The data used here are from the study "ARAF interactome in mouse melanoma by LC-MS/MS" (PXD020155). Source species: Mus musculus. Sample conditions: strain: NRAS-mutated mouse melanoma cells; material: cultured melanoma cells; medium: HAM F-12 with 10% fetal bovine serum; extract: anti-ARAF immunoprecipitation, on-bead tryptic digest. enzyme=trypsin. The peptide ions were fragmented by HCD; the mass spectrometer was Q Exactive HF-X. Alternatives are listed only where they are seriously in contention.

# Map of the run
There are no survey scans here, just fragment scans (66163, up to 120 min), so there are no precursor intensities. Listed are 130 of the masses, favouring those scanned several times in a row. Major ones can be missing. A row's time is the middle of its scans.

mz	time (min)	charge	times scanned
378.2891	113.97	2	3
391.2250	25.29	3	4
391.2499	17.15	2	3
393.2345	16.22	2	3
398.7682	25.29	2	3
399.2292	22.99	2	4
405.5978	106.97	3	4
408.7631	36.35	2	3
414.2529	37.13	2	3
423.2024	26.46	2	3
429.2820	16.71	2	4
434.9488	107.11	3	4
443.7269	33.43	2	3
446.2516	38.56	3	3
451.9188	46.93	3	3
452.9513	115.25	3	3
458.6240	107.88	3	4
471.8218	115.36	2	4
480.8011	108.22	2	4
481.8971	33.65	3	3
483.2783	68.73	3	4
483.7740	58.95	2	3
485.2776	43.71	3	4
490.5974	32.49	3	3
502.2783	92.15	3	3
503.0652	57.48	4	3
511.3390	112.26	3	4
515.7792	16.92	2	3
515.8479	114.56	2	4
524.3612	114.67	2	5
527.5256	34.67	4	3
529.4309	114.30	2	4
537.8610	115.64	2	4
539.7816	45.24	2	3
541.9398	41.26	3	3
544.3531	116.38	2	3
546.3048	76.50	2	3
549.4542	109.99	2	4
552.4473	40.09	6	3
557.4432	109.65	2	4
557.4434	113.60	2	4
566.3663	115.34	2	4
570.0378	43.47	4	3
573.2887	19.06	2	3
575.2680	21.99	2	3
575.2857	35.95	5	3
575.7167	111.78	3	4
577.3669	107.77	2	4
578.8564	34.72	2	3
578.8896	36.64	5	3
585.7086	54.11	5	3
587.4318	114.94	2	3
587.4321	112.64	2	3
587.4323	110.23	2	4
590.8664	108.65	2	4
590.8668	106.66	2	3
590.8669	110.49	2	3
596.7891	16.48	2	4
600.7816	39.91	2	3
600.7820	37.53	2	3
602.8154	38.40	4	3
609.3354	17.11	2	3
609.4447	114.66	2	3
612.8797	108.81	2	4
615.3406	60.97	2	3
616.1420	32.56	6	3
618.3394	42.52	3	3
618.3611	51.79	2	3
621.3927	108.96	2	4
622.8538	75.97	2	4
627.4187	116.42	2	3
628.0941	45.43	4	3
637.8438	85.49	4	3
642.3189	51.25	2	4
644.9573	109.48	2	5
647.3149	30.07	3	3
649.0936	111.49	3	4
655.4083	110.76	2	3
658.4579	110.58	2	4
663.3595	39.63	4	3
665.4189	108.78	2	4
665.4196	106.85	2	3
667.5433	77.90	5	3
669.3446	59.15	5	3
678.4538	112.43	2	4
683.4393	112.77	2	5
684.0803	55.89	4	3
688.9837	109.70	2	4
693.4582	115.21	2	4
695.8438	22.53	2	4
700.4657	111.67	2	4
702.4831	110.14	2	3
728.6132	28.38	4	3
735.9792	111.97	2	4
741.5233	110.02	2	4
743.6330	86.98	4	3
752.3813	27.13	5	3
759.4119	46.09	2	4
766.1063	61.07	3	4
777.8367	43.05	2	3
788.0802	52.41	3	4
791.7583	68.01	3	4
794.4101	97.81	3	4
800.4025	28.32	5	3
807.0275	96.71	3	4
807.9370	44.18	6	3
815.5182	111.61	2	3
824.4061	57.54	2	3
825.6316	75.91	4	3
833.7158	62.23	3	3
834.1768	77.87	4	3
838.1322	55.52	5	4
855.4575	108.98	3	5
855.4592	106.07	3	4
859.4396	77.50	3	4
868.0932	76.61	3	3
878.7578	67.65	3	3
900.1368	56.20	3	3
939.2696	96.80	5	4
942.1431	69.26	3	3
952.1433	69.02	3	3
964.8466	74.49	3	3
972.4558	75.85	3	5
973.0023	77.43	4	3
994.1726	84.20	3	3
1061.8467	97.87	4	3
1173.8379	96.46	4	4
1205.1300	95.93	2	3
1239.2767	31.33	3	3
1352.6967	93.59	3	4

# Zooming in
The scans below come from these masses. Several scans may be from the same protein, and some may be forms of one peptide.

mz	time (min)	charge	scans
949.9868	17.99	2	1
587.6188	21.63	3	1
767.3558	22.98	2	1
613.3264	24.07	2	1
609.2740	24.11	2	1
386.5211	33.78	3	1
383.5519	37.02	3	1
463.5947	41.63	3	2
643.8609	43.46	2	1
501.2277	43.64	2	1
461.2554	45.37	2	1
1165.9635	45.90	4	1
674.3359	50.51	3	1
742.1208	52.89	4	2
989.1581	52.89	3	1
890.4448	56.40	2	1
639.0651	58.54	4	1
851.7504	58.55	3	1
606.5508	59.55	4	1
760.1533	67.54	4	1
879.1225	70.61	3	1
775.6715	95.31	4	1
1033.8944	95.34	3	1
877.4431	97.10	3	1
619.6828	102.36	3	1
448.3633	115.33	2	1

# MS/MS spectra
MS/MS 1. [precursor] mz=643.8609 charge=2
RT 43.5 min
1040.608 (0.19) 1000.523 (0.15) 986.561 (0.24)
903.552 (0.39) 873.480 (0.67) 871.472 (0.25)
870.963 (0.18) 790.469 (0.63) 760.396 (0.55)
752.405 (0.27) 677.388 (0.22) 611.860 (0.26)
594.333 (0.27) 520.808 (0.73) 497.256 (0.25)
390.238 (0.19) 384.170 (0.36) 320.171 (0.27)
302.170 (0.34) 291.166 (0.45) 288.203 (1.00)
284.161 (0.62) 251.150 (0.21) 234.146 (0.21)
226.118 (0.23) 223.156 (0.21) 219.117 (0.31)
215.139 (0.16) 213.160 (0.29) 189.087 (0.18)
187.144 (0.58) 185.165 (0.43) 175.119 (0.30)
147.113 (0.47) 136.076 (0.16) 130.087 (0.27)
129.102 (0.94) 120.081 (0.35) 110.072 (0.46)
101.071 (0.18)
Peak labels: 147.113 is y1+ +K | 234.146 is y2+ +S | 291.166 is y3+ +G | 390.238 is y4+ +V | 677.388 is y7+ +TSV | 790.469 is y8+ +L | 903.552 is y9+ +I | 1040.608 is y10+ +H | 520.808 is y10++ | 384.170 is b3+ +M[Oxidation]VH | 497.256 is b4+ +I | 129.102 is y1-H2O+ | 130.087 is y1-NH3+ | 320.171 is b3-CH4SO+ | 219.117 is a2+ | 611.860 is p-CH4SO++ | 110.072 is Imm-H
First choice: M[Oxidation]VHILTSVVGSK
Probability: 0.99
Protein: Ataxin-2 (Atxn2, O70305)
Probably mixed in: TSLILNKDDIR, charge 2, m/z 644.37; its peaks: 175.119 is y1+ | 189.087 is b2+ | 288.203 is y2+ | 302.170 is b3+ | 760.396 is y6+ | 873.480 is y7+ | 986.561 is y8+

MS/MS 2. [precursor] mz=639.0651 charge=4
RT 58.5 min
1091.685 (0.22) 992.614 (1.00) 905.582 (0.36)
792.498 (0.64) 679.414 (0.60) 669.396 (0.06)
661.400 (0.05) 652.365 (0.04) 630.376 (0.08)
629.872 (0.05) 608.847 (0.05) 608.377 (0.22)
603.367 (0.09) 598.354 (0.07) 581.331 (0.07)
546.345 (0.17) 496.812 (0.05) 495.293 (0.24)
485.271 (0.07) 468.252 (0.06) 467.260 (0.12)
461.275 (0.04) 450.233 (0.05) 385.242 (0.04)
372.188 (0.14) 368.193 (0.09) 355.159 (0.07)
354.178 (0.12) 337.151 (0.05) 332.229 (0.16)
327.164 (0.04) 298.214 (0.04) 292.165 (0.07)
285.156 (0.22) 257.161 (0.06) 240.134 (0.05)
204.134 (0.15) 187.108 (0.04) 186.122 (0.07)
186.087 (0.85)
Peak labels: no assignments
First choice: NDFRLQPSSTSESMDQLLSKNR
Probability: 0.50
Protein: Ataxin-2 (Atxn2, O70305), if the peptide is right

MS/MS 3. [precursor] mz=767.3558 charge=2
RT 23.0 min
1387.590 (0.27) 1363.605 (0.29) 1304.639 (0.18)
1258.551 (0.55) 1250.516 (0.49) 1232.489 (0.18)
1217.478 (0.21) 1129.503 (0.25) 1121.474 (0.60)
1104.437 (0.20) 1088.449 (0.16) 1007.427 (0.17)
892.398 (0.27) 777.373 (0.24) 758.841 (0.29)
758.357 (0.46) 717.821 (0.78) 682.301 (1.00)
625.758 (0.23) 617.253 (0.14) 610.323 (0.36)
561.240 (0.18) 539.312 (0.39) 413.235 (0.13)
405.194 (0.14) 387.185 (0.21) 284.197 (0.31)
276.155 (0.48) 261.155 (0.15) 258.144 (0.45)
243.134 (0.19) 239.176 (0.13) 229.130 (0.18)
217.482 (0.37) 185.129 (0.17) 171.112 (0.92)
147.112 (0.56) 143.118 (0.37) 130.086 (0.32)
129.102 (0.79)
Peak labels: 147.112 is y1+ +K | 276.155 is y2+ +E | 405.194 is y3+ +E | 777.373 is y6+ +RSE | 892.398 is y7+ +D | 1007.427 is y8+ +D | 1121.474 is y9+ +N | 561.240 is y9++ | 1250.516 is y10+ +E | 625.758 is y10++ | 1363.605 is y11+ +L | 682.301 is y11++ | 717.821 is y12++ +A | 171.112 is b2+ +VA | 284.197 is b3+ +L | 413.235 is b4+ +E | 1129.503 is b10+ | 1258.551 is b11+ +E | 1387.590 is b12+ +E | 129.102 is y1-H2O+ | 130.086 is y1-NH3+ | 258.144 is y2-H2O+ | 387.185 is y3-H2O+ | 1104.437 is y9-NH3+ | 1232.489 is y10-H2O+ | 617.253 is y10-NH3++ | 143.118 is a2+ | 758.357 is p-H2O++ | 758.841 is p-NH3++ | 185.129 is int(AL) | 243.134 is int(LE)
First choice: VALENDDRSEEEK
Probability: 0.99
Protein: Ataxin-2 (Atxn2, O70305)

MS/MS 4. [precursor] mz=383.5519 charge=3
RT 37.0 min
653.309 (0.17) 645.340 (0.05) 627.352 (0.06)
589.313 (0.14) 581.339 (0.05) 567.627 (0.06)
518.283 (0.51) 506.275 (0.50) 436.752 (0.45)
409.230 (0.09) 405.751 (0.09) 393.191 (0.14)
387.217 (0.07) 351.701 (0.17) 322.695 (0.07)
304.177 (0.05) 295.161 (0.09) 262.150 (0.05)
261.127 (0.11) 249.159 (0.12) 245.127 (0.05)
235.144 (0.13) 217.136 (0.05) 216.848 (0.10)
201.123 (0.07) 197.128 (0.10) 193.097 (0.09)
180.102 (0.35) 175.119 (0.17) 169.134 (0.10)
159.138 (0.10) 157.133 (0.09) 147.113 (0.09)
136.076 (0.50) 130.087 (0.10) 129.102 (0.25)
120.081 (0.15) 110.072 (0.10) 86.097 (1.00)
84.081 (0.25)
Peak labels: 175.119 is y1+ +R | 322.695 is y5++ | 387.217 is y6++ +E | 436.752 is y7++ +V | 518.283 is y8++ +Y | 627.352 is y5-NH3+ | 249.159 is a2+ | 86.097 is Imm-L/I | 136.076 is Imm-Y
First choice: IYVEIERAR
Probability: 0.99
Protein: 26S proteasome non-ATPase regulatory subunit 12 (Psmd12, Q9D8W5)

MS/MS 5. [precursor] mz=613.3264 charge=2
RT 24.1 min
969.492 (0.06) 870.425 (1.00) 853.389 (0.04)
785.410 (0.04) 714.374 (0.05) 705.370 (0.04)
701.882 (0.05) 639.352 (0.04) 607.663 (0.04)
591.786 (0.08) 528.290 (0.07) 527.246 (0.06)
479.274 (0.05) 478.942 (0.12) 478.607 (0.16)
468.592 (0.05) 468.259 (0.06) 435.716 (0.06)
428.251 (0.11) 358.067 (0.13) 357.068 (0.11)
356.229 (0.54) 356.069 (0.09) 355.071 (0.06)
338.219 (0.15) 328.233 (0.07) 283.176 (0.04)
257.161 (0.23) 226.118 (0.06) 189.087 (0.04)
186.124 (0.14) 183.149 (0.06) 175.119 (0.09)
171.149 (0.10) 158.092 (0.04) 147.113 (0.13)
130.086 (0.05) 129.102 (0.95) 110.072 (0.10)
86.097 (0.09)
Peak labels: 175.119 is y1+ +R | 528.290 is y4+ +PQQ | 870.425 is y7+ +PNM | 435.716 is y7++ | 969.492 is y8+ +V | 257.161 is b3+ +AGK | 356.229 is b4+ +V | 158.092 is y1-NH3+ | 338.219 is b4-H2O+ | 328.233 is a4+ | 186.124 is int(GK) | 226.118 is int(PQ)
First choice: AGKVPNMPQQR
Probability: 0.90
Protein: Ataxin-2 (Atxn2, O70305)

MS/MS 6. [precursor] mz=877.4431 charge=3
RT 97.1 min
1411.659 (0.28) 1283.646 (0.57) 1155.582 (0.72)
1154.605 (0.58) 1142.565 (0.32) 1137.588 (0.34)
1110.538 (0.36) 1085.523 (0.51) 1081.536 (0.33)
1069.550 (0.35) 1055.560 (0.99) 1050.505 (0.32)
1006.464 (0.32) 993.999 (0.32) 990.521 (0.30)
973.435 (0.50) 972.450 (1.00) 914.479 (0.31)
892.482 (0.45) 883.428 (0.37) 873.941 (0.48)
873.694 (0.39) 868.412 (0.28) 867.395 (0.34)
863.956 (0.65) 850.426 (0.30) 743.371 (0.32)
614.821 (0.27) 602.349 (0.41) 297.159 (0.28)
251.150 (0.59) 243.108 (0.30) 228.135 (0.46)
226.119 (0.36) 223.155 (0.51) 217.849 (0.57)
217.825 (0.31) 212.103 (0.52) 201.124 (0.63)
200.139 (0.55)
Peak labels: no assignments
First choice: not identified

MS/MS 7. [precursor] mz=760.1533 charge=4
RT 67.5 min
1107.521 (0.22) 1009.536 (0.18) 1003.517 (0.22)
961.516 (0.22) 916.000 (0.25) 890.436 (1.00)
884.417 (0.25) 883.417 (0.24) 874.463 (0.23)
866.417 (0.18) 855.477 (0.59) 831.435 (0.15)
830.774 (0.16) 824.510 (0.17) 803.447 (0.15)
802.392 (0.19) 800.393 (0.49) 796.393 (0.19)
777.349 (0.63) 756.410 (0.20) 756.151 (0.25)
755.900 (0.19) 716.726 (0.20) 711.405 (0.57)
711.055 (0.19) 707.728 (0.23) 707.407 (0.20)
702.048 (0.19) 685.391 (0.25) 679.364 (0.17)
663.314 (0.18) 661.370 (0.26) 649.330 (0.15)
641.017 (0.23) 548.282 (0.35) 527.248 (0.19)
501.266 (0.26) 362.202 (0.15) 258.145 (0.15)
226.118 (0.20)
Peak labels: 362.202 is y3+ +SQK | 548.282 is y4+ +W | 663.314 is y5+ +D | 777.349 is y6+ +N | 890.436 is y7+ +L | 1003.517 is y8+ +L | 711.405 is b7+ | 824.510 is b8+ +I | 685.391 is b12++ | 855.477 is b15++ +PKD | 641.017 is b17+++ +PN | 716.726 is b19+++ +NL | 830.774 is b22+++ +LND | 258.145 is y2-NH3+ | 1009.536 is b18-NH3++ | 755.900 is p-NH3++++ | 756.151 is p-NH3++++ isotope
First choice: VDRLAGVINFQRPKDPNNLLNDWSQK
Probability: 0.90
Protein: 26S proteasome non-ATPase regulatory subunit 12 (Psmd12, Q9D8W5)

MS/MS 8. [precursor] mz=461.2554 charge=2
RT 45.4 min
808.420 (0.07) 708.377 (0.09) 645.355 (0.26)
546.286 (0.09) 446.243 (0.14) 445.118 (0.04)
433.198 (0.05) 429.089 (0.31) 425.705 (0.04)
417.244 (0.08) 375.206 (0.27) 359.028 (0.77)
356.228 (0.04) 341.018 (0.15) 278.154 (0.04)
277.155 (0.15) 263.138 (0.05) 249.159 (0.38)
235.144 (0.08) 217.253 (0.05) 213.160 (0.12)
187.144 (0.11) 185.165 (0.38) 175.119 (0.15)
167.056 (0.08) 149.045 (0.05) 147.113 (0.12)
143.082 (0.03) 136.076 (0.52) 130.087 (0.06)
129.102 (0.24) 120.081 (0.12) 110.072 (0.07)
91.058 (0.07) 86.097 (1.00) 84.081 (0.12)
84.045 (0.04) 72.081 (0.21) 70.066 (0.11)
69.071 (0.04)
Peak labels: 175.119 is y1+ +R | 417.244 is y3+ +IE | 546.286 is y4+ +E | 645.355 is y5+ +V | 808.420 is y6+ +Y | 277.155 is b2+ +IY | 249.159 is a2+ | 235.144 is int(YV-CO) | 263.138 is int(YV) | 72.081 is Imm-V | 84.045 is Imm-E-H2O | 86.097 is Imm-L/I | 136.076 is Imm-Y
First choice: IYVEIER
Probability: 0.98
Protein: 26S proteasome non-ATPase regulatory subunit 12 (Psmd12, Q9D8W5)

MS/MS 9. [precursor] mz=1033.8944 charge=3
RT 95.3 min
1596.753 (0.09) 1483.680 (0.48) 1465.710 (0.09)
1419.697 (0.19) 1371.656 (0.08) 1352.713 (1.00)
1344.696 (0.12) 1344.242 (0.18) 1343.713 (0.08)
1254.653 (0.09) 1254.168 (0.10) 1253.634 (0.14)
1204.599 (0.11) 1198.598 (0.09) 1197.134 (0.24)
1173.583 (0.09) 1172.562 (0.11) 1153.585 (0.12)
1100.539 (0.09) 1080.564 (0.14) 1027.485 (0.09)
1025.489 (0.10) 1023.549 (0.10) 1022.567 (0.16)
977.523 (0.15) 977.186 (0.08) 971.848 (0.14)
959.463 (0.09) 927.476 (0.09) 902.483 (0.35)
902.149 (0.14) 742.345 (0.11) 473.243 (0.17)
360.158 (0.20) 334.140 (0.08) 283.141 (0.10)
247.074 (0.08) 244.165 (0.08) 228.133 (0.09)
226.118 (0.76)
Peak labels: 1022.567 is y19++ | 1197.134 is y22++ +SFD | 1352.713 is y25++ +PTI | 977.186 is y27+++ +PQ | 1343.713 is y25-H2O++ | 1344.242 is y25-NH3++ | 1254.168 is b23-NH3++ | 977.523 is y27+++ isotope
First choice: GLPQPTISFDGIYANVRMVHILTSVVGSK
Probability: 0.60
Protein: Ataxin-2 (Atxn2, O70305), if the peptide is right

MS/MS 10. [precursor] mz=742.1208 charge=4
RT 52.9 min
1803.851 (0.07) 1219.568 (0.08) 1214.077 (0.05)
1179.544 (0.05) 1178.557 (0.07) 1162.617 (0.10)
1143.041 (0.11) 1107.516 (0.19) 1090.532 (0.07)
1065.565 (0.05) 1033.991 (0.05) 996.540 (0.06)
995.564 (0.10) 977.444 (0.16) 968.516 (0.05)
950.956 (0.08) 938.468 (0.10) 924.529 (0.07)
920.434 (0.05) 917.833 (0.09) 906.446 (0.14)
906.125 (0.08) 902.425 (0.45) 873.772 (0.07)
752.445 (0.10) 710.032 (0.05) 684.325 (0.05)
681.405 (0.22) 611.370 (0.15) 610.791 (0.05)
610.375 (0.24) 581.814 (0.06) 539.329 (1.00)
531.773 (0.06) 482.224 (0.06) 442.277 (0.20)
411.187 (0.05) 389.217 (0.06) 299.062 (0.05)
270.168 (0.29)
Peak labels: 442.277 is y4+ | 539.329 is y5+ +P | 270.168 is y5++ | 610.375 is y6+ +A | 681.405 is y7+ +A | 752.445 is y8+ +A | 968.516 is y10+ +SE | 1065.565 is y11+ +P | 1162.617 is y12+ +P | 581.814 is y12++ | 938.468 is y18++ | 920.434 is b10+ | 977.444 is b11+ +G | 1090.532 is b12+ +L | 1219.568 is b13+ +E | 1803.851 is b18+ | 902.425 is b18++ | 950.956 is b19++ +P | 1107.516 is b22++ +PSE | 1143.041 is b23++ +A | 1178.557 is b24++ +A | 1214.077 is b25++ +A | 1033.991 is b21-H2O++ | 411.187 is int(PPSE) | 482.224 is int(PPSEA)
First choice: VSAGRGSMSSGLEFVSHNPPSEAAAPPVAR
Probability: 0.90
Protein: Ataxin-2 (Atxn2, O70305)

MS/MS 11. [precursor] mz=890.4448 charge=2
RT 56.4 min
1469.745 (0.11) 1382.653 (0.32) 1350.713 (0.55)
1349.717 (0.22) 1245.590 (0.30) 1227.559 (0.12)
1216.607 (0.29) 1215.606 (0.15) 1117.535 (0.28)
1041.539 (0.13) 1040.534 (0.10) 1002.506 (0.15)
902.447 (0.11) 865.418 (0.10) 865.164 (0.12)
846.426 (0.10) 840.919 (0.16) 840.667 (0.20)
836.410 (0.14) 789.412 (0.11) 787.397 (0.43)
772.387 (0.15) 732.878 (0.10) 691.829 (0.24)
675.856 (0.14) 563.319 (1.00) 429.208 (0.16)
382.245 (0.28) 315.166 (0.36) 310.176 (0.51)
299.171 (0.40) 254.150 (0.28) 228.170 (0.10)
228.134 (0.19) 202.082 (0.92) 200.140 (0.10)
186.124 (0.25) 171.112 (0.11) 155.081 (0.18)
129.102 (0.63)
Peak labels: 1002.506 is y8+ | 1117.535 is y9+ +D | 1245.590 is y10+ +Q | 1382.653 is y11+ +H | 691.829 is y11++ | 171.112 is b2+ +AV | 299.171 is b3+ +Q | 772.387 is b13++
First choice: AVQVHQDTLRTMYFA
Probability: 0.99
Protein: Protein argonaute-2 (Ago2, Q8CJG0) (or a close relative)
Probably mixed in: SNLNPDAKEFVPGVKY, charge 2, m/z 889.46; its peaks: 202.082 is b2+ | 310.176 is y2+ | 315.166 is b3+ | 429.208 is b4+ | 563.319 is y5+ | 1215.606 is b11+ | 1349.717 is y12+

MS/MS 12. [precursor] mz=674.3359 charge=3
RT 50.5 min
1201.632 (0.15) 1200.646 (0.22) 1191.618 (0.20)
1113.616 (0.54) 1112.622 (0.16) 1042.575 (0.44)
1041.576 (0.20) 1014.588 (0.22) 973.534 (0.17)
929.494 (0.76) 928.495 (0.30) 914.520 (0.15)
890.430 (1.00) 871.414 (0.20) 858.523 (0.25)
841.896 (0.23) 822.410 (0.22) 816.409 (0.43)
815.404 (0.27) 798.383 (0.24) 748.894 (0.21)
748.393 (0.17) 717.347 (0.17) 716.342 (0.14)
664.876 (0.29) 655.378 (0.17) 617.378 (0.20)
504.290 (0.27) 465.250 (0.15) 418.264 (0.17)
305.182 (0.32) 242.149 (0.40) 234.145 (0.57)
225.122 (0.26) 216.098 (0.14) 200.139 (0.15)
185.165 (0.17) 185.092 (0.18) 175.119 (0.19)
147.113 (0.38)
Peak labels: 175.119 is y1+ +R | 504.290 is y4+ +SKN | 617.378 is y5+ +L | 858.523 is y7+ +QL | 973.534 is y8+ +D | 1191.618 is y10+ +SM | 798.383 is y14++ | 841.896 is y15++ +S | 890.430 is y16++ +P | 242.149 is b2+ +LQ | 225.122 is b2-NH3+
First choice: LQPSSTSESMDQLLSKNR
Probability: 0.99
Protein: Ataxin-2 (Atxn2, O70305)
Probably mixed in: VRAEMEVLLASK, charge 2, m/z 673.38; its peaks: 147.113 is y1+ | 234.145 is y2+ | 305.182 is y3+ | 418.264 is y4+ | 716.342 is b6+ | 815.404 is b7+ | 928.495 is b8+ | 1041.576 is b9+

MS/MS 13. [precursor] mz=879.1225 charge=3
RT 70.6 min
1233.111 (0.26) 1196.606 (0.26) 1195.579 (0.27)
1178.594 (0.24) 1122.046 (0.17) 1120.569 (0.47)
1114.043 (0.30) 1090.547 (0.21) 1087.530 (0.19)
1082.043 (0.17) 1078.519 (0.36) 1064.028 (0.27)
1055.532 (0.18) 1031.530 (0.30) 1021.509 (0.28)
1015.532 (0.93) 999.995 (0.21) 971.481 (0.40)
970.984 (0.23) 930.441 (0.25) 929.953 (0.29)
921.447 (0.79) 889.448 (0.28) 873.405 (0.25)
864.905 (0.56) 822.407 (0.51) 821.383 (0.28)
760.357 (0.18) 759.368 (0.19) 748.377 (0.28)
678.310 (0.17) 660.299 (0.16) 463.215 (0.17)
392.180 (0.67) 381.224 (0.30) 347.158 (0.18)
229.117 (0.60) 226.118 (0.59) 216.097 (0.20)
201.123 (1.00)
Peak labels: 381.224 is y3+ +PHK | 971.481 is y16++ | 999.995 is y17++ +G | 1064.028 is y18++ +Q | 1120.569 is y19++ +L | 1233.111 is y21++ +PQ
First choice: AVPQLQGYLRSQFSLTNGMYPHK
Probability: 0.90
Protein: Large ribosomal subunit protein eL6 (Rpl6, P47911)

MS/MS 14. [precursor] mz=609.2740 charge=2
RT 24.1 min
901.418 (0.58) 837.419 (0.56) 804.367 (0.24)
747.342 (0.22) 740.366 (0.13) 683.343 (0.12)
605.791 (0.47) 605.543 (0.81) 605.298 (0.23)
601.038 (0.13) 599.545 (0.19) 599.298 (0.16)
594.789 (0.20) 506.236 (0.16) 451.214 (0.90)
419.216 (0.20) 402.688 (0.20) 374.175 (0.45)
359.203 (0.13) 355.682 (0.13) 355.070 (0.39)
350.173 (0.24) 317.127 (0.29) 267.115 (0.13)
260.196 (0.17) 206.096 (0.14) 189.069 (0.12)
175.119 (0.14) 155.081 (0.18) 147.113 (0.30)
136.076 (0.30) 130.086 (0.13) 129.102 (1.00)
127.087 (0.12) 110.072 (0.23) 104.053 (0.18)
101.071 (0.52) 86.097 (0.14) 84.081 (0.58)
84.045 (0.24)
Peak labels: 175.119 is y1+ +R | 359.203 is y3+ +PS | 506.236 is y4+ +M[Oxidation] | 747.342 is y7+ +PGS | 374.175 is y7++ | 804.367 is y8+ +G | 402.688 is y8++ | 901.418 is y9+ +P | 451.214 is y9++ | 189.069 is b2+ +MG | 317.127 is b3+ +Q | 683.343 is y7-CH4SO+ | 740.366 is y8-CH4SO+ | 837.419 is y9-CH4SO+ | 419.216 is y9-CH4SO++ | 84.045 is Imm-Q-NH3 | 101.071 is Imm-Q | 104.053 is Imm-M
First choice: MGQPGPGSM[Oxidation]PSR
Probability: 0.99
Protein: Ataxin-2 (Atxn2, O70305)

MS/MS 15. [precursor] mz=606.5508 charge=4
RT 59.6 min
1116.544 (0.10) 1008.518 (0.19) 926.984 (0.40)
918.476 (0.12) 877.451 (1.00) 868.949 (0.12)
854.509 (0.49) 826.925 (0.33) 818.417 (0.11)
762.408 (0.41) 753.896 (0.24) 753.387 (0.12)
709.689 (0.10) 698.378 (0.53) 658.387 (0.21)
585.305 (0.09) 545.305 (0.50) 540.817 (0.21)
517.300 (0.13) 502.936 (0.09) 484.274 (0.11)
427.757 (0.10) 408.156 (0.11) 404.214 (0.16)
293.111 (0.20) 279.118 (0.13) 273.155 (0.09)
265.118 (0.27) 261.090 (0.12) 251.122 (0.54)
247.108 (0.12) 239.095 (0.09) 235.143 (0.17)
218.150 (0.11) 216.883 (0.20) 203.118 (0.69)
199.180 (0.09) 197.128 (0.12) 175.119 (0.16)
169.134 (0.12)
Peak labels: 175.119 is y1+ +R | 484.274 is y7++ | 540.817 is y8++ +L | 698.378 is y10++ +WE | 762.408 is y11++ +Q | 826.925 is y12++ +E | 877.451 is y13++ +T | 585.305 is y13+++ | 926.984 is y14++ +V | 1008.518 is y15++ +Y | 279.118 is b2+ +FM | 408.156 is b3+ +E | 753.896 is y11-NH3++ | 818.417 is y12-NH3++ | 918.476 is y14-NH3++ | 251.122 is a2+ | 261.090 is int(ME) | 265.118 is int(EY-CO) | 293.111 is int(EY)
First choice: FMEYVTEQWELHRLEKER
Probability: 0.99
Protein: Protein regulator of cytokinesis 1 (Prc1, Q99K43)

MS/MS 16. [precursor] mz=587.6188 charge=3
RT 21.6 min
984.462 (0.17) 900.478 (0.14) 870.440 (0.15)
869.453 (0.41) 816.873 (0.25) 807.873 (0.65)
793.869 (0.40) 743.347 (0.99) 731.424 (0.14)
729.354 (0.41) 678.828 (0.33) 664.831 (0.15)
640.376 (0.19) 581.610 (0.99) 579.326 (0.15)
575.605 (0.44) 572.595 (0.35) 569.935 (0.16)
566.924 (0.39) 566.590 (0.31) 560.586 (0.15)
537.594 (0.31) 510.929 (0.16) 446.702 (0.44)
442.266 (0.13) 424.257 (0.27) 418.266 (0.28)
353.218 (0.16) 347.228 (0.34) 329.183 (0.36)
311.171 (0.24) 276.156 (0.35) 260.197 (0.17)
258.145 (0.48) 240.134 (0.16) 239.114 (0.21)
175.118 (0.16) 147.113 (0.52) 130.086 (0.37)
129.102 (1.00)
Compared with scan 3, the neutral mass is about 227.14 Da heavier. The peaks in common include that scan's y1+ and y2+. Moved by the same mass: scan 3's b4+ to 640.376 (b6+ here).
Peak labels: 147.113 is y1+ +K | 276.156 is y2+ +E | 446.702 is y7++ | 640.376 is b6+ | 869.453 is b8+ +ND | 984.462 is b9+ +D | 678.828 is b12++ +RSE | 743.347 is b13++ +E | 807.873 is b14++ +E | 129.102 is y1-H2O+ | 130.086 is y1-NH3+ | 258.145 is y2-H2O+ | 581.610 is p-H2O+++
First choice: ARVALENDDRSEEEK
Probability: 0.90
Protein: Ataxin-2 (Atxn2, O70305)

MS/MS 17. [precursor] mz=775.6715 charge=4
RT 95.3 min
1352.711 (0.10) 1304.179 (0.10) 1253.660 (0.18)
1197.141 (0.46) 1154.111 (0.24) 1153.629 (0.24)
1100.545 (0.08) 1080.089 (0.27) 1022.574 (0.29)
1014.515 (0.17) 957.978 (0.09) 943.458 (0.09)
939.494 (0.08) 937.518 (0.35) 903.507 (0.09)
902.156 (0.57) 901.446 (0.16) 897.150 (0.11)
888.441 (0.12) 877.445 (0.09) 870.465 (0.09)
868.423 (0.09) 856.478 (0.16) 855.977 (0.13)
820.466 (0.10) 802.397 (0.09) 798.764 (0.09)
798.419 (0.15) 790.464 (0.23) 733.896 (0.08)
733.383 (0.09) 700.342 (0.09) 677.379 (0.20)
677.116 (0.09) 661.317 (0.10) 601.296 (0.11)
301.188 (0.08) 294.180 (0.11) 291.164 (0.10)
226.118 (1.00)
Compared with scan 1, the neutral mass is about 1812.95 Da heavier. Shared peaks include scan 1's y3+, y7+ and y8+.
Peak labels: 291.164 is y3+ +GSK | 677.379 is y7+ | 790.464 is y8+ +L | 820.466 is y15++ | 855.977 is y16++ +A | 937.518 is y17++ +Y | 1022.574 is y19++ +GI | 1080.089 is y20++ +D | 1153.629 is y21++ +F | 1197.141 is y22++ +S | 798.419 is y22+++ | 1253.660 is y23++ +I | 1304.179 is y24++ +T | 1352.711 is y25++ +P | 902.156 is y25+++ | 226.118 is int(PQ) | 661.317 is int(PTISFD) | 856.478 is y16++ isotope
First choice: GLPQPTISFDGIYANVRMVHILTSVVGSK
Probability: 0.90
Protein: Ataxin-2 (Atxn2, O70305)

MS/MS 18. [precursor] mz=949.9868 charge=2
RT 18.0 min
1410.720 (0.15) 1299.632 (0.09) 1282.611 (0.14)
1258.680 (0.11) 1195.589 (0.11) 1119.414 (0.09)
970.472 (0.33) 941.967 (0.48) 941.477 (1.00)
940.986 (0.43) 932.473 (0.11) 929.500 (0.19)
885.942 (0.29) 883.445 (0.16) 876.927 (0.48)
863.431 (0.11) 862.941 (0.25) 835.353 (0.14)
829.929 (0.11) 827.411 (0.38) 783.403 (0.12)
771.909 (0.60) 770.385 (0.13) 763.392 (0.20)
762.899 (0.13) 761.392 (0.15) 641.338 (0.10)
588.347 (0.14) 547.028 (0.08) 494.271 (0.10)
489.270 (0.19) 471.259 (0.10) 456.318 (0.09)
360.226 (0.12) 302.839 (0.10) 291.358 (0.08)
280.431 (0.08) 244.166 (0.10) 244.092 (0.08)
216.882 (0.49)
Peak labels: 360.226 is y3+ +NVK | 489.270 is y4+ +E | 929.500 is y9+ | 771.909 is y14++ | 641.338 is b5+ | 883.445 is b7+ +QN | 970.472 is b8+ +S | 1195.589 is b11+ +PAG | 1282.611 is b12+ +S | 1410.720 is b13+ +K | 770.385 is b14++ +E | 827.411 is b15++ +N | 876.927 is b16++ +V | 471.259 is y4-H2O+ | 762.899 is y14-H2O++ | 763.392 is y14-NH3++ | 940.986 is p-H2O++ | 941.477 is p-NH3++ | 244.092 is int(QD)
First choice: LQDQRQNSPAGSKENVK
Probability: 0.99
Protein: Ataxin-2 (Atxn2, O70305)

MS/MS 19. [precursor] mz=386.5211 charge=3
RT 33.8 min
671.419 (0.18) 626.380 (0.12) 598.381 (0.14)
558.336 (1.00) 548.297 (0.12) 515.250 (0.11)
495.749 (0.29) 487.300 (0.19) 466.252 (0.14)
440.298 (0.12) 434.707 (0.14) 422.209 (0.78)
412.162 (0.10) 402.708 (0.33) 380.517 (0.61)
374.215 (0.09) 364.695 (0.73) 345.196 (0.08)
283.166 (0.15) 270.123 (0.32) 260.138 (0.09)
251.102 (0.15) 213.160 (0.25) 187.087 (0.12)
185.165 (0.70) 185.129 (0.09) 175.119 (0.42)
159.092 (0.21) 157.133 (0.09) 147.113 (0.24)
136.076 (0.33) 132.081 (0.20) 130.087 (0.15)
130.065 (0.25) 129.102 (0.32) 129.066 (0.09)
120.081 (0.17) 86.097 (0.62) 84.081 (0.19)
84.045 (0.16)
Peak labels: 175.119 is y1+ +R | 283.166 is y4++ +YAR | 364.695 is y5++ +Y | 422.209 is y6++ +D | 515.250 is y7++ +W | 548.297 is y4-NH3+ | 412.162 is b3-H2O+ | 380.517 is p-H2O+++ | 84.045 is Imm-Q-NH3 | 136.076 is Imm-Y | 159.092 is Imm-W
First choice: QWDYYARR
Probability: 0.99
Protein: Pre-mRNA 3'-end-processing factor FIP1 (Fip1l1, Q9D824)
Probably mixed in: VLALQAR, charge 2, m/z 385.75; its peaks: 213.160 is b2+ | 374.215 is y3+ | 487.300 is y4+ | 558.336 is y5+ | 671.419 is y6+

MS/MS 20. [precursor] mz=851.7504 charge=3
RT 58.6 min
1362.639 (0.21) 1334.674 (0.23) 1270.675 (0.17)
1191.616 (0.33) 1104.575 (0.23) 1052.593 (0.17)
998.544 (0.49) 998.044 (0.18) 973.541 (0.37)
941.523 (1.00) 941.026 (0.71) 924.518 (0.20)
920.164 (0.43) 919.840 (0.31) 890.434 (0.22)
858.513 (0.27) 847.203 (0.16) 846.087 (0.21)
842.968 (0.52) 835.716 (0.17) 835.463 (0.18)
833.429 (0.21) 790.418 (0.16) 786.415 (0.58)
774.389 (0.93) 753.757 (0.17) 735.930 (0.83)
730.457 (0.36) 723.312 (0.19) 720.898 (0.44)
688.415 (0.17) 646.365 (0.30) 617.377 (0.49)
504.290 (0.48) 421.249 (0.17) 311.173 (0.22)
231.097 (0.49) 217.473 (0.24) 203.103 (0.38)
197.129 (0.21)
Against scan 12, this peptide measures about 532.24 Da heavier. Shared peaks include scan 12's y4+, y5+, y7+, y8+, y10+ and y16++. Shifted by that mass: scan 12's b2+ to 774.389 (b6+ here).
Peak labels: 504.290 is y4+ | 617.377 is y5+ +L | 730.457 is y6+ +L | 858.513 is y7+ +Q | 973.541 is y8+ +D | 1104.575 is y9+ +M | 1191.616 is y10+ +S | 890.434 is y16++ | 774.389 is b6+ | 1362.639 is b12+ | 421.249 is y7-NH3++ | 846.087 is p-NH3+++
First choice: NDFRLQPSSTSESMDQLLSKNR
Probability: 0.90
Protein: Ataxin-2 (Atxn2, O70305)

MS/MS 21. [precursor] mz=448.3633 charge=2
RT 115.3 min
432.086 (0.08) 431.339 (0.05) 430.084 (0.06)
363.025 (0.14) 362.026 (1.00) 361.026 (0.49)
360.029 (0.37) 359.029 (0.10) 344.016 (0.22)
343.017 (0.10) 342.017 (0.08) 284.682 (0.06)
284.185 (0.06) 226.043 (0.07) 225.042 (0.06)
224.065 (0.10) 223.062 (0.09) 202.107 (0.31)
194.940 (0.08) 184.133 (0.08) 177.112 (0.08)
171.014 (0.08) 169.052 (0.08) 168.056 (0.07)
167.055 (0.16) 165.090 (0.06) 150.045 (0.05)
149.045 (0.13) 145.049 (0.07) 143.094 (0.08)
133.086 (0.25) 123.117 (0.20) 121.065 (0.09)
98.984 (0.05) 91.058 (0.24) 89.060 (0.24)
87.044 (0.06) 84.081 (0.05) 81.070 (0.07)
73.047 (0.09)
Peak labels: no assignments
First choice: unidentified

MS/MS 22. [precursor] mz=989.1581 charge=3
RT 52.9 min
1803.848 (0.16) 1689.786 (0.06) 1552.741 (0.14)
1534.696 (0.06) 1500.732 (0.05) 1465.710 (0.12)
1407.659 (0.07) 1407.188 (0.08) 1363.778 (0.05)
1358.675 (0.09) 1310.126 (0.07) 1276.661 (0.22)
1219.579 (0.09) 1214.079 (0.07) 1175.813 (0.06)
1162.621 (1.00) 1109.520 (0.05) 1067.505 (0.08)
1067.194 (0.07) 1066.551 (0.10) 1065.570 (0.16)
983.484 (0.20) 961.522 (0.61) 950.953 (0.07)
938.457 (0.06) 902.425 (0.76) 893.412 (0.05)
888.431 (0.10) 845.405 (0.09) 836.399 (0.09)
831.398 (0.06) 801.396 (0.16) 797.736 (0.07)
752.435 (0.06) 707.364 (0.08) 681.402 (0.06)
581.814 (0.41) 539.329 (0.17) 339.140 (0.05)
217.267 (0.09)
The same neutral mass as scan 10, at another charge and at about the same time. The peaks in common include scan 10's b19++, b25++, y5+, y7+, y8+, y11+, y12+ and y12++.
Peak labels: 539.329 is y5+ | 681.402 is y7+ +AA | 752.435 is y8+ +A | 1065.570 is y11+ +PSE | 1162.621 is y12+ +P | 581.814 is y12++ | 1276.661 is y13+ +N | 707.364 is y14++ +H | 1219.579 is b13+ | 1465.710 is b15+ +FV | 1552.741 is b16+ +S | 1689.786 is b17+ +H | 845.405 is b17++ | 1803.848 is b18+ +N | 902.425 is b18++ | 950.953 is b19++ +P | 1214.079 is b25++ | 836.399 is b17-H2O++ | 893.412 is b18-H2O++ | 983.484 is p-NH3+++ | 339.140 is int(SHN)
First choice: VSAGRGSMSSGLEFVSHNPPSEAAAPPVAR
Probability: 0.90
Protein: Ataxin-2 (Atxn2, O70305)

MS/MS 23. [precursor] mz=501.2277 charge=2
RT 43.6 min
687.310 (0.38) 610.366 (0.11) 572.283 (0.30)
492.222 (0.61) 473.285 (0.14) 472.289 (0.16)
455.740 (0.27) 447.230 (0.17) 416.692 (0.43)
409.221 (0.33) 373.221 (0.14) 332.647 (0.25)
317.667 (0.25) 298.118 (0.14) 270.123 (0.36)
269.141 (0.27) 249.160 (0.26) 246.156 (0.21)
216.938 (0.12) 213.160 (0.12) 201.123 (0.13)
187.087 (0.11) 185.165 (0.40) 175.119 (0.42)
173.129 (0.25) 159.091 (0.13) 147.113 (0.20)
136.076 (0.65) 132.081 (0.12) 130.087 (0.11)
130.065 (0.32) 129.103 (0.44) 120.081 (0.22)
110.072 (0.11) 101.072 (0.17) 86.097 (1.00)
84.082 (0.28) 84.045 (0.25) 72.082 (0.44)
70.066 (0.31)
Peak labels: 175.119 is y1+ +R | 246.156 is y2+ +A | 409.221 is y3+ +Y | 572.283 is y4+ +Y | 687.310 is y5+ +D | 298.118 is b2-NH3+ | 101.072 is a1+ | 492.222 is p-H2O++ | 84.045 is Imm-Q-NH3 | 136.076 is Imm-Y | 159.091 is Imm-W
First choice: QWDYYAR
Probability: 0.99
Protein: Pre-mRNA 3'-end-processing factor FIP1 (Fip1l1, Q9D824)

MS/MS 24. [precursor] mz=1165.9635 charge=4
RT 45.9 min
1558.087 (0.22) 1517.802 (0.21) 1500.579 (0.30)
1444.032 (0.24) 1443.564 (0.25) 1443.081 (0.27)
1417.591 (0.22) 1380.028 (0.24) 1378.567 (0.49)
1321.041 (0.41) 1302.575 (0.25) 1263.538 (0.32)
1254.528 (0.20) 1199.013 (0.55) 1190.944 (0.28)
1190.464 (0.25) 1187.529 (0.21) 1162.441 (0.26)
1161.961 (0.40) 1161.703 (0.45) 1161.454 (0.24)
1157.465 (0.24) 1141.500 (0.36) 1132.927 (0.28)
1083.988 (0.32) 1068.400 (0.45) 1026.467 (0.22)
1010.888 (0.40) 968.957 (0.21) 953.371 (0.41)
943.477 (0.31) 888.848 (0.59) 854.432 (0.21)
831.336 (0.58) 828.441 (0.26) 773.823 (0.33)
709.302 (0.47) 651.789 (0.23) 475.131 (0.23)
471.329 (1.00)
Peak labels: no assignments
First choice: no peptide assigned

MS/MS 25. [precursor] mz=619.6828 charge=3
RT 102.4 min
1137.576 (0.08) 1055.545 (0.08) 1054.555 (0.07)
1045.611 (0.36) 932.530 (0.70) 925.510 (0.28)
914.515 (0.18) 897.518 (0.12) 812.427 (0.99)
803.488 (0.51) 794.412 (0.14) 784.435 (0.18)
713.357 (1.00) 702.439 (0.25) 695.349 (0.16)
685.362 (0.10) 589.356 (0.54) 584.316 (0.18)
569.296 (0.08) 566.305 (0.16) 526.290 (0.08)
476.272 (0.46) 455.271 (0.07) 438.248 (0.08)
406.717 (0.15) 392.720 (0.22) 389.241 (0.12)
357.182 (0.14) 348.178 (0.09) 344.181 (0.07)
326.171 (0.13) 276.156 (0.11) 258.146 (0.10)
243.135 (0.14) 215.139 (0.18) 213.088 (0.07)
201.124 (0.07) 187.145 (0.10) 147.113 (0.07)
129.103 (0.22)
Peak labels: 147.113 is y1+ +K | 276.156 is y2+ +E | 389.241 is y3+ +L | 476.272 is y4+ +S | 589.356 is y5+ +L | 702.439 is y6+ +L | 803.488 is y7+ +T | 932.530 is y8+ +E | 1045.611 is y9+ +I | 584.316 is b5+ | 713.357 is b6+ +E | 357.182 is b6++ | 812.427 is b7+ +V | 406.717 is b7++ | 925.510 is b8+ +I | 1054.555 is b9+ +E | 129.103 is y1-H2O+ | 258.146 is y2-H2O+ | 914.515 is y8-H2O+ | 438.248 is b4-H2O+ | 566.305 is b5-H2O+ | 695.349 is b6-H2O+ | 348.178 is b6-H2O++ | 794.412 is b7-H2O+ | 569.296 is b10-H2O++ | 685.362 is a6+ | 784.435 is a7+ | 897.518 is a8+ | 187.145 is int(TL-CO) | 201.124 is int(LS) | 215.139 is int(TL) | 243.135 is int(IE) | 326.171 is int(IET-H2O) | 344.181 is int(IET) | 455.271 is int(GRLQ)
First choice: EGRLQEVIETLLSLEK
Probability: 0.99
Protein: 26S proteasome non-ATPase regulatory subunit 12 (Psmd12, Q9D8W5)

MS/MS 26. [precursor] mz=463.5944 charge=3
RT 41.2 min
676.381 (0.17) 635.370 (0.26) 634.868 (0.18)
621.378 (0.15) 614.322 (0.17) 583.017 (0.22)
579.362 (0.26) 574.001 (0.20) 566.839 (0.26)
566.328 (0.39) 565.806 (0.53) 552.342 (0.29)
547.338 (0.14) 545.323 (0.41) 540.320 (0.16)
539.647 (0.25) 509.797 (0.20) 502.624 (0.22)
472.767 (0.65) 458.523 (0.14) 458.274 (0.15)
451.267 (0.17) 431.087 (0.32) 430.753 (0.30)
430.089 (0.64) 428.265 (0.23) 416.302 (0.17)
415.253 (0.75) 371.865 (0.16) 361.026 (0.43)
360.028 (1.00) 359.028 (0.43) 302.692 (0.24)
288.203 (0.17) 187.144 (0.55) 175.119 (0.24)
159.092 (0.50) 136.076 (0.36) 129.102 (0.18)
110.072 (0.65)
Peak labels: 547.338 is y4+ | 676.381 is y5+ +E | 614.322 is b5+ | 129.102 is y1-H2O+
First choice: DLRTQVELMRK
Probability: 0.90
Protein: Protein regulator of cytokinesis 1 (Prc1, Q99K43)

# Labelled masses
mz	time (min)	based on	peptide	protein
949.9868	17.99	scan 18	LQDQRQNSPAGSKENVK	Atxn2
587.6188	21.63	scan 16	ARVALENDDRSEEEK	Atxn2
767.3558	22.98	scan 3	VALENDDRSEEEK	Atxn2
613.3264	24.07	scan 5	AGKVPNMPQQR	Atxn2
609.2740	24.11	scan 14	MGQPGPGSM[Oxidation]PSR	Atxn2
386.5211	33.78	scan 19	QWDYYARR	Fip1l1
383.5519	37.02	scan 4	IYVEIERAR	Psmd12
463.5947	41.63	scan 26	DLRTQVELMRK	Prc1
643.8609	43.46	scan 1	M[Oxidation]VHILTSVVGSK	Atxn2
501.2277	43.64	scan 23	QWDYYAR	Fip1l1
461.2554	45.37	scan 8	IYVEIER	Psmd12
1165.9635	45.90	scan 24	unassigned	-
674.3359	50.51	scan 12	LQPSSTSESMDQLLSKNR	Atxn2
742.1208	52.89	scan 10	VSAGRGSMSSGLEFVSHNPPSEAAAPPVAR	Atxn2
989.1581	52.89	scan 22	VSAGRGSMSSGLEFVSHNPPSEAAAPPVAR	Atxn2
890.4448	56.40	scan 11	AVQVHQDTLRTMYFA	Ago2 (or a close relative)
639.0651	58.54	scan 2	NDFRLQPSSTSESMDQLLSKNR (only a guess)	Atxn2, if the peptide is right
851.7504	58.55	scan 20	NDFRLQPSSTSESMDQLLSKNR	Atxn2
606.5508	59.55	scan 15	FMEYVTEQWELHRLEKER	Prc1
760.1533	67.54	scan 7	VDRLAGVINFQRPKDPNNLLNDWSQK	Psmd12
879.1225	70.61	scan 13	AVPQLQGYLRSQFSLTNGMYPHK	Rpl6
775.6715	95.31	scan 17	GLPQPTISFDGIYANVRMVHILTSVVGSK	Atxn2
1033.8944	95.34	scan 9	GLPQPTISFDGIYANVRMVHILTSVVGSK (uncertain)	Atxn2, if the peptide is right
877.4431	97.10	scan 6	unassigned	-
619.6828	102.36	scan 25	EGRLQEVIETLLSLEK	Psmd12
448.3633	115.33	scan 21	unassigned	-

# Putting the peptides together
- Scans 1, 3, 5, 10, 12, 14, 16, 17, 18, 20 and 22: 10 peptides of Ataxin-2 (Atxn2, O70305). These scans cover residues 221-249, 425-439, 485-496, 605-634, 720-736, 771-792 and 970-980 of its 1285 residues. Scans 2 and 9 may belong here too.
- Scans 4, 7, 8 and 25: 4 peptides of 26S proteasome non-ATPase regulatory subunit 12 (Psmd12, Q9D8W5). These scans cover residues 37-52, 136-144 and 406-431 of its 456 residues.
- Scans 15 and 26: 2 peptides of Protein regulator of cytokinesis 1 (Prc1, Q99K43). These scans cover residues 102-112 and 428-445 of its 603 residues.
- Scans 19 and 23: 2 peptides of Pre-mRNA 3'-end-processing factor FIP1 (Fip1l1, Q9D824). These scans cover residues 435-442 of its 581 residues.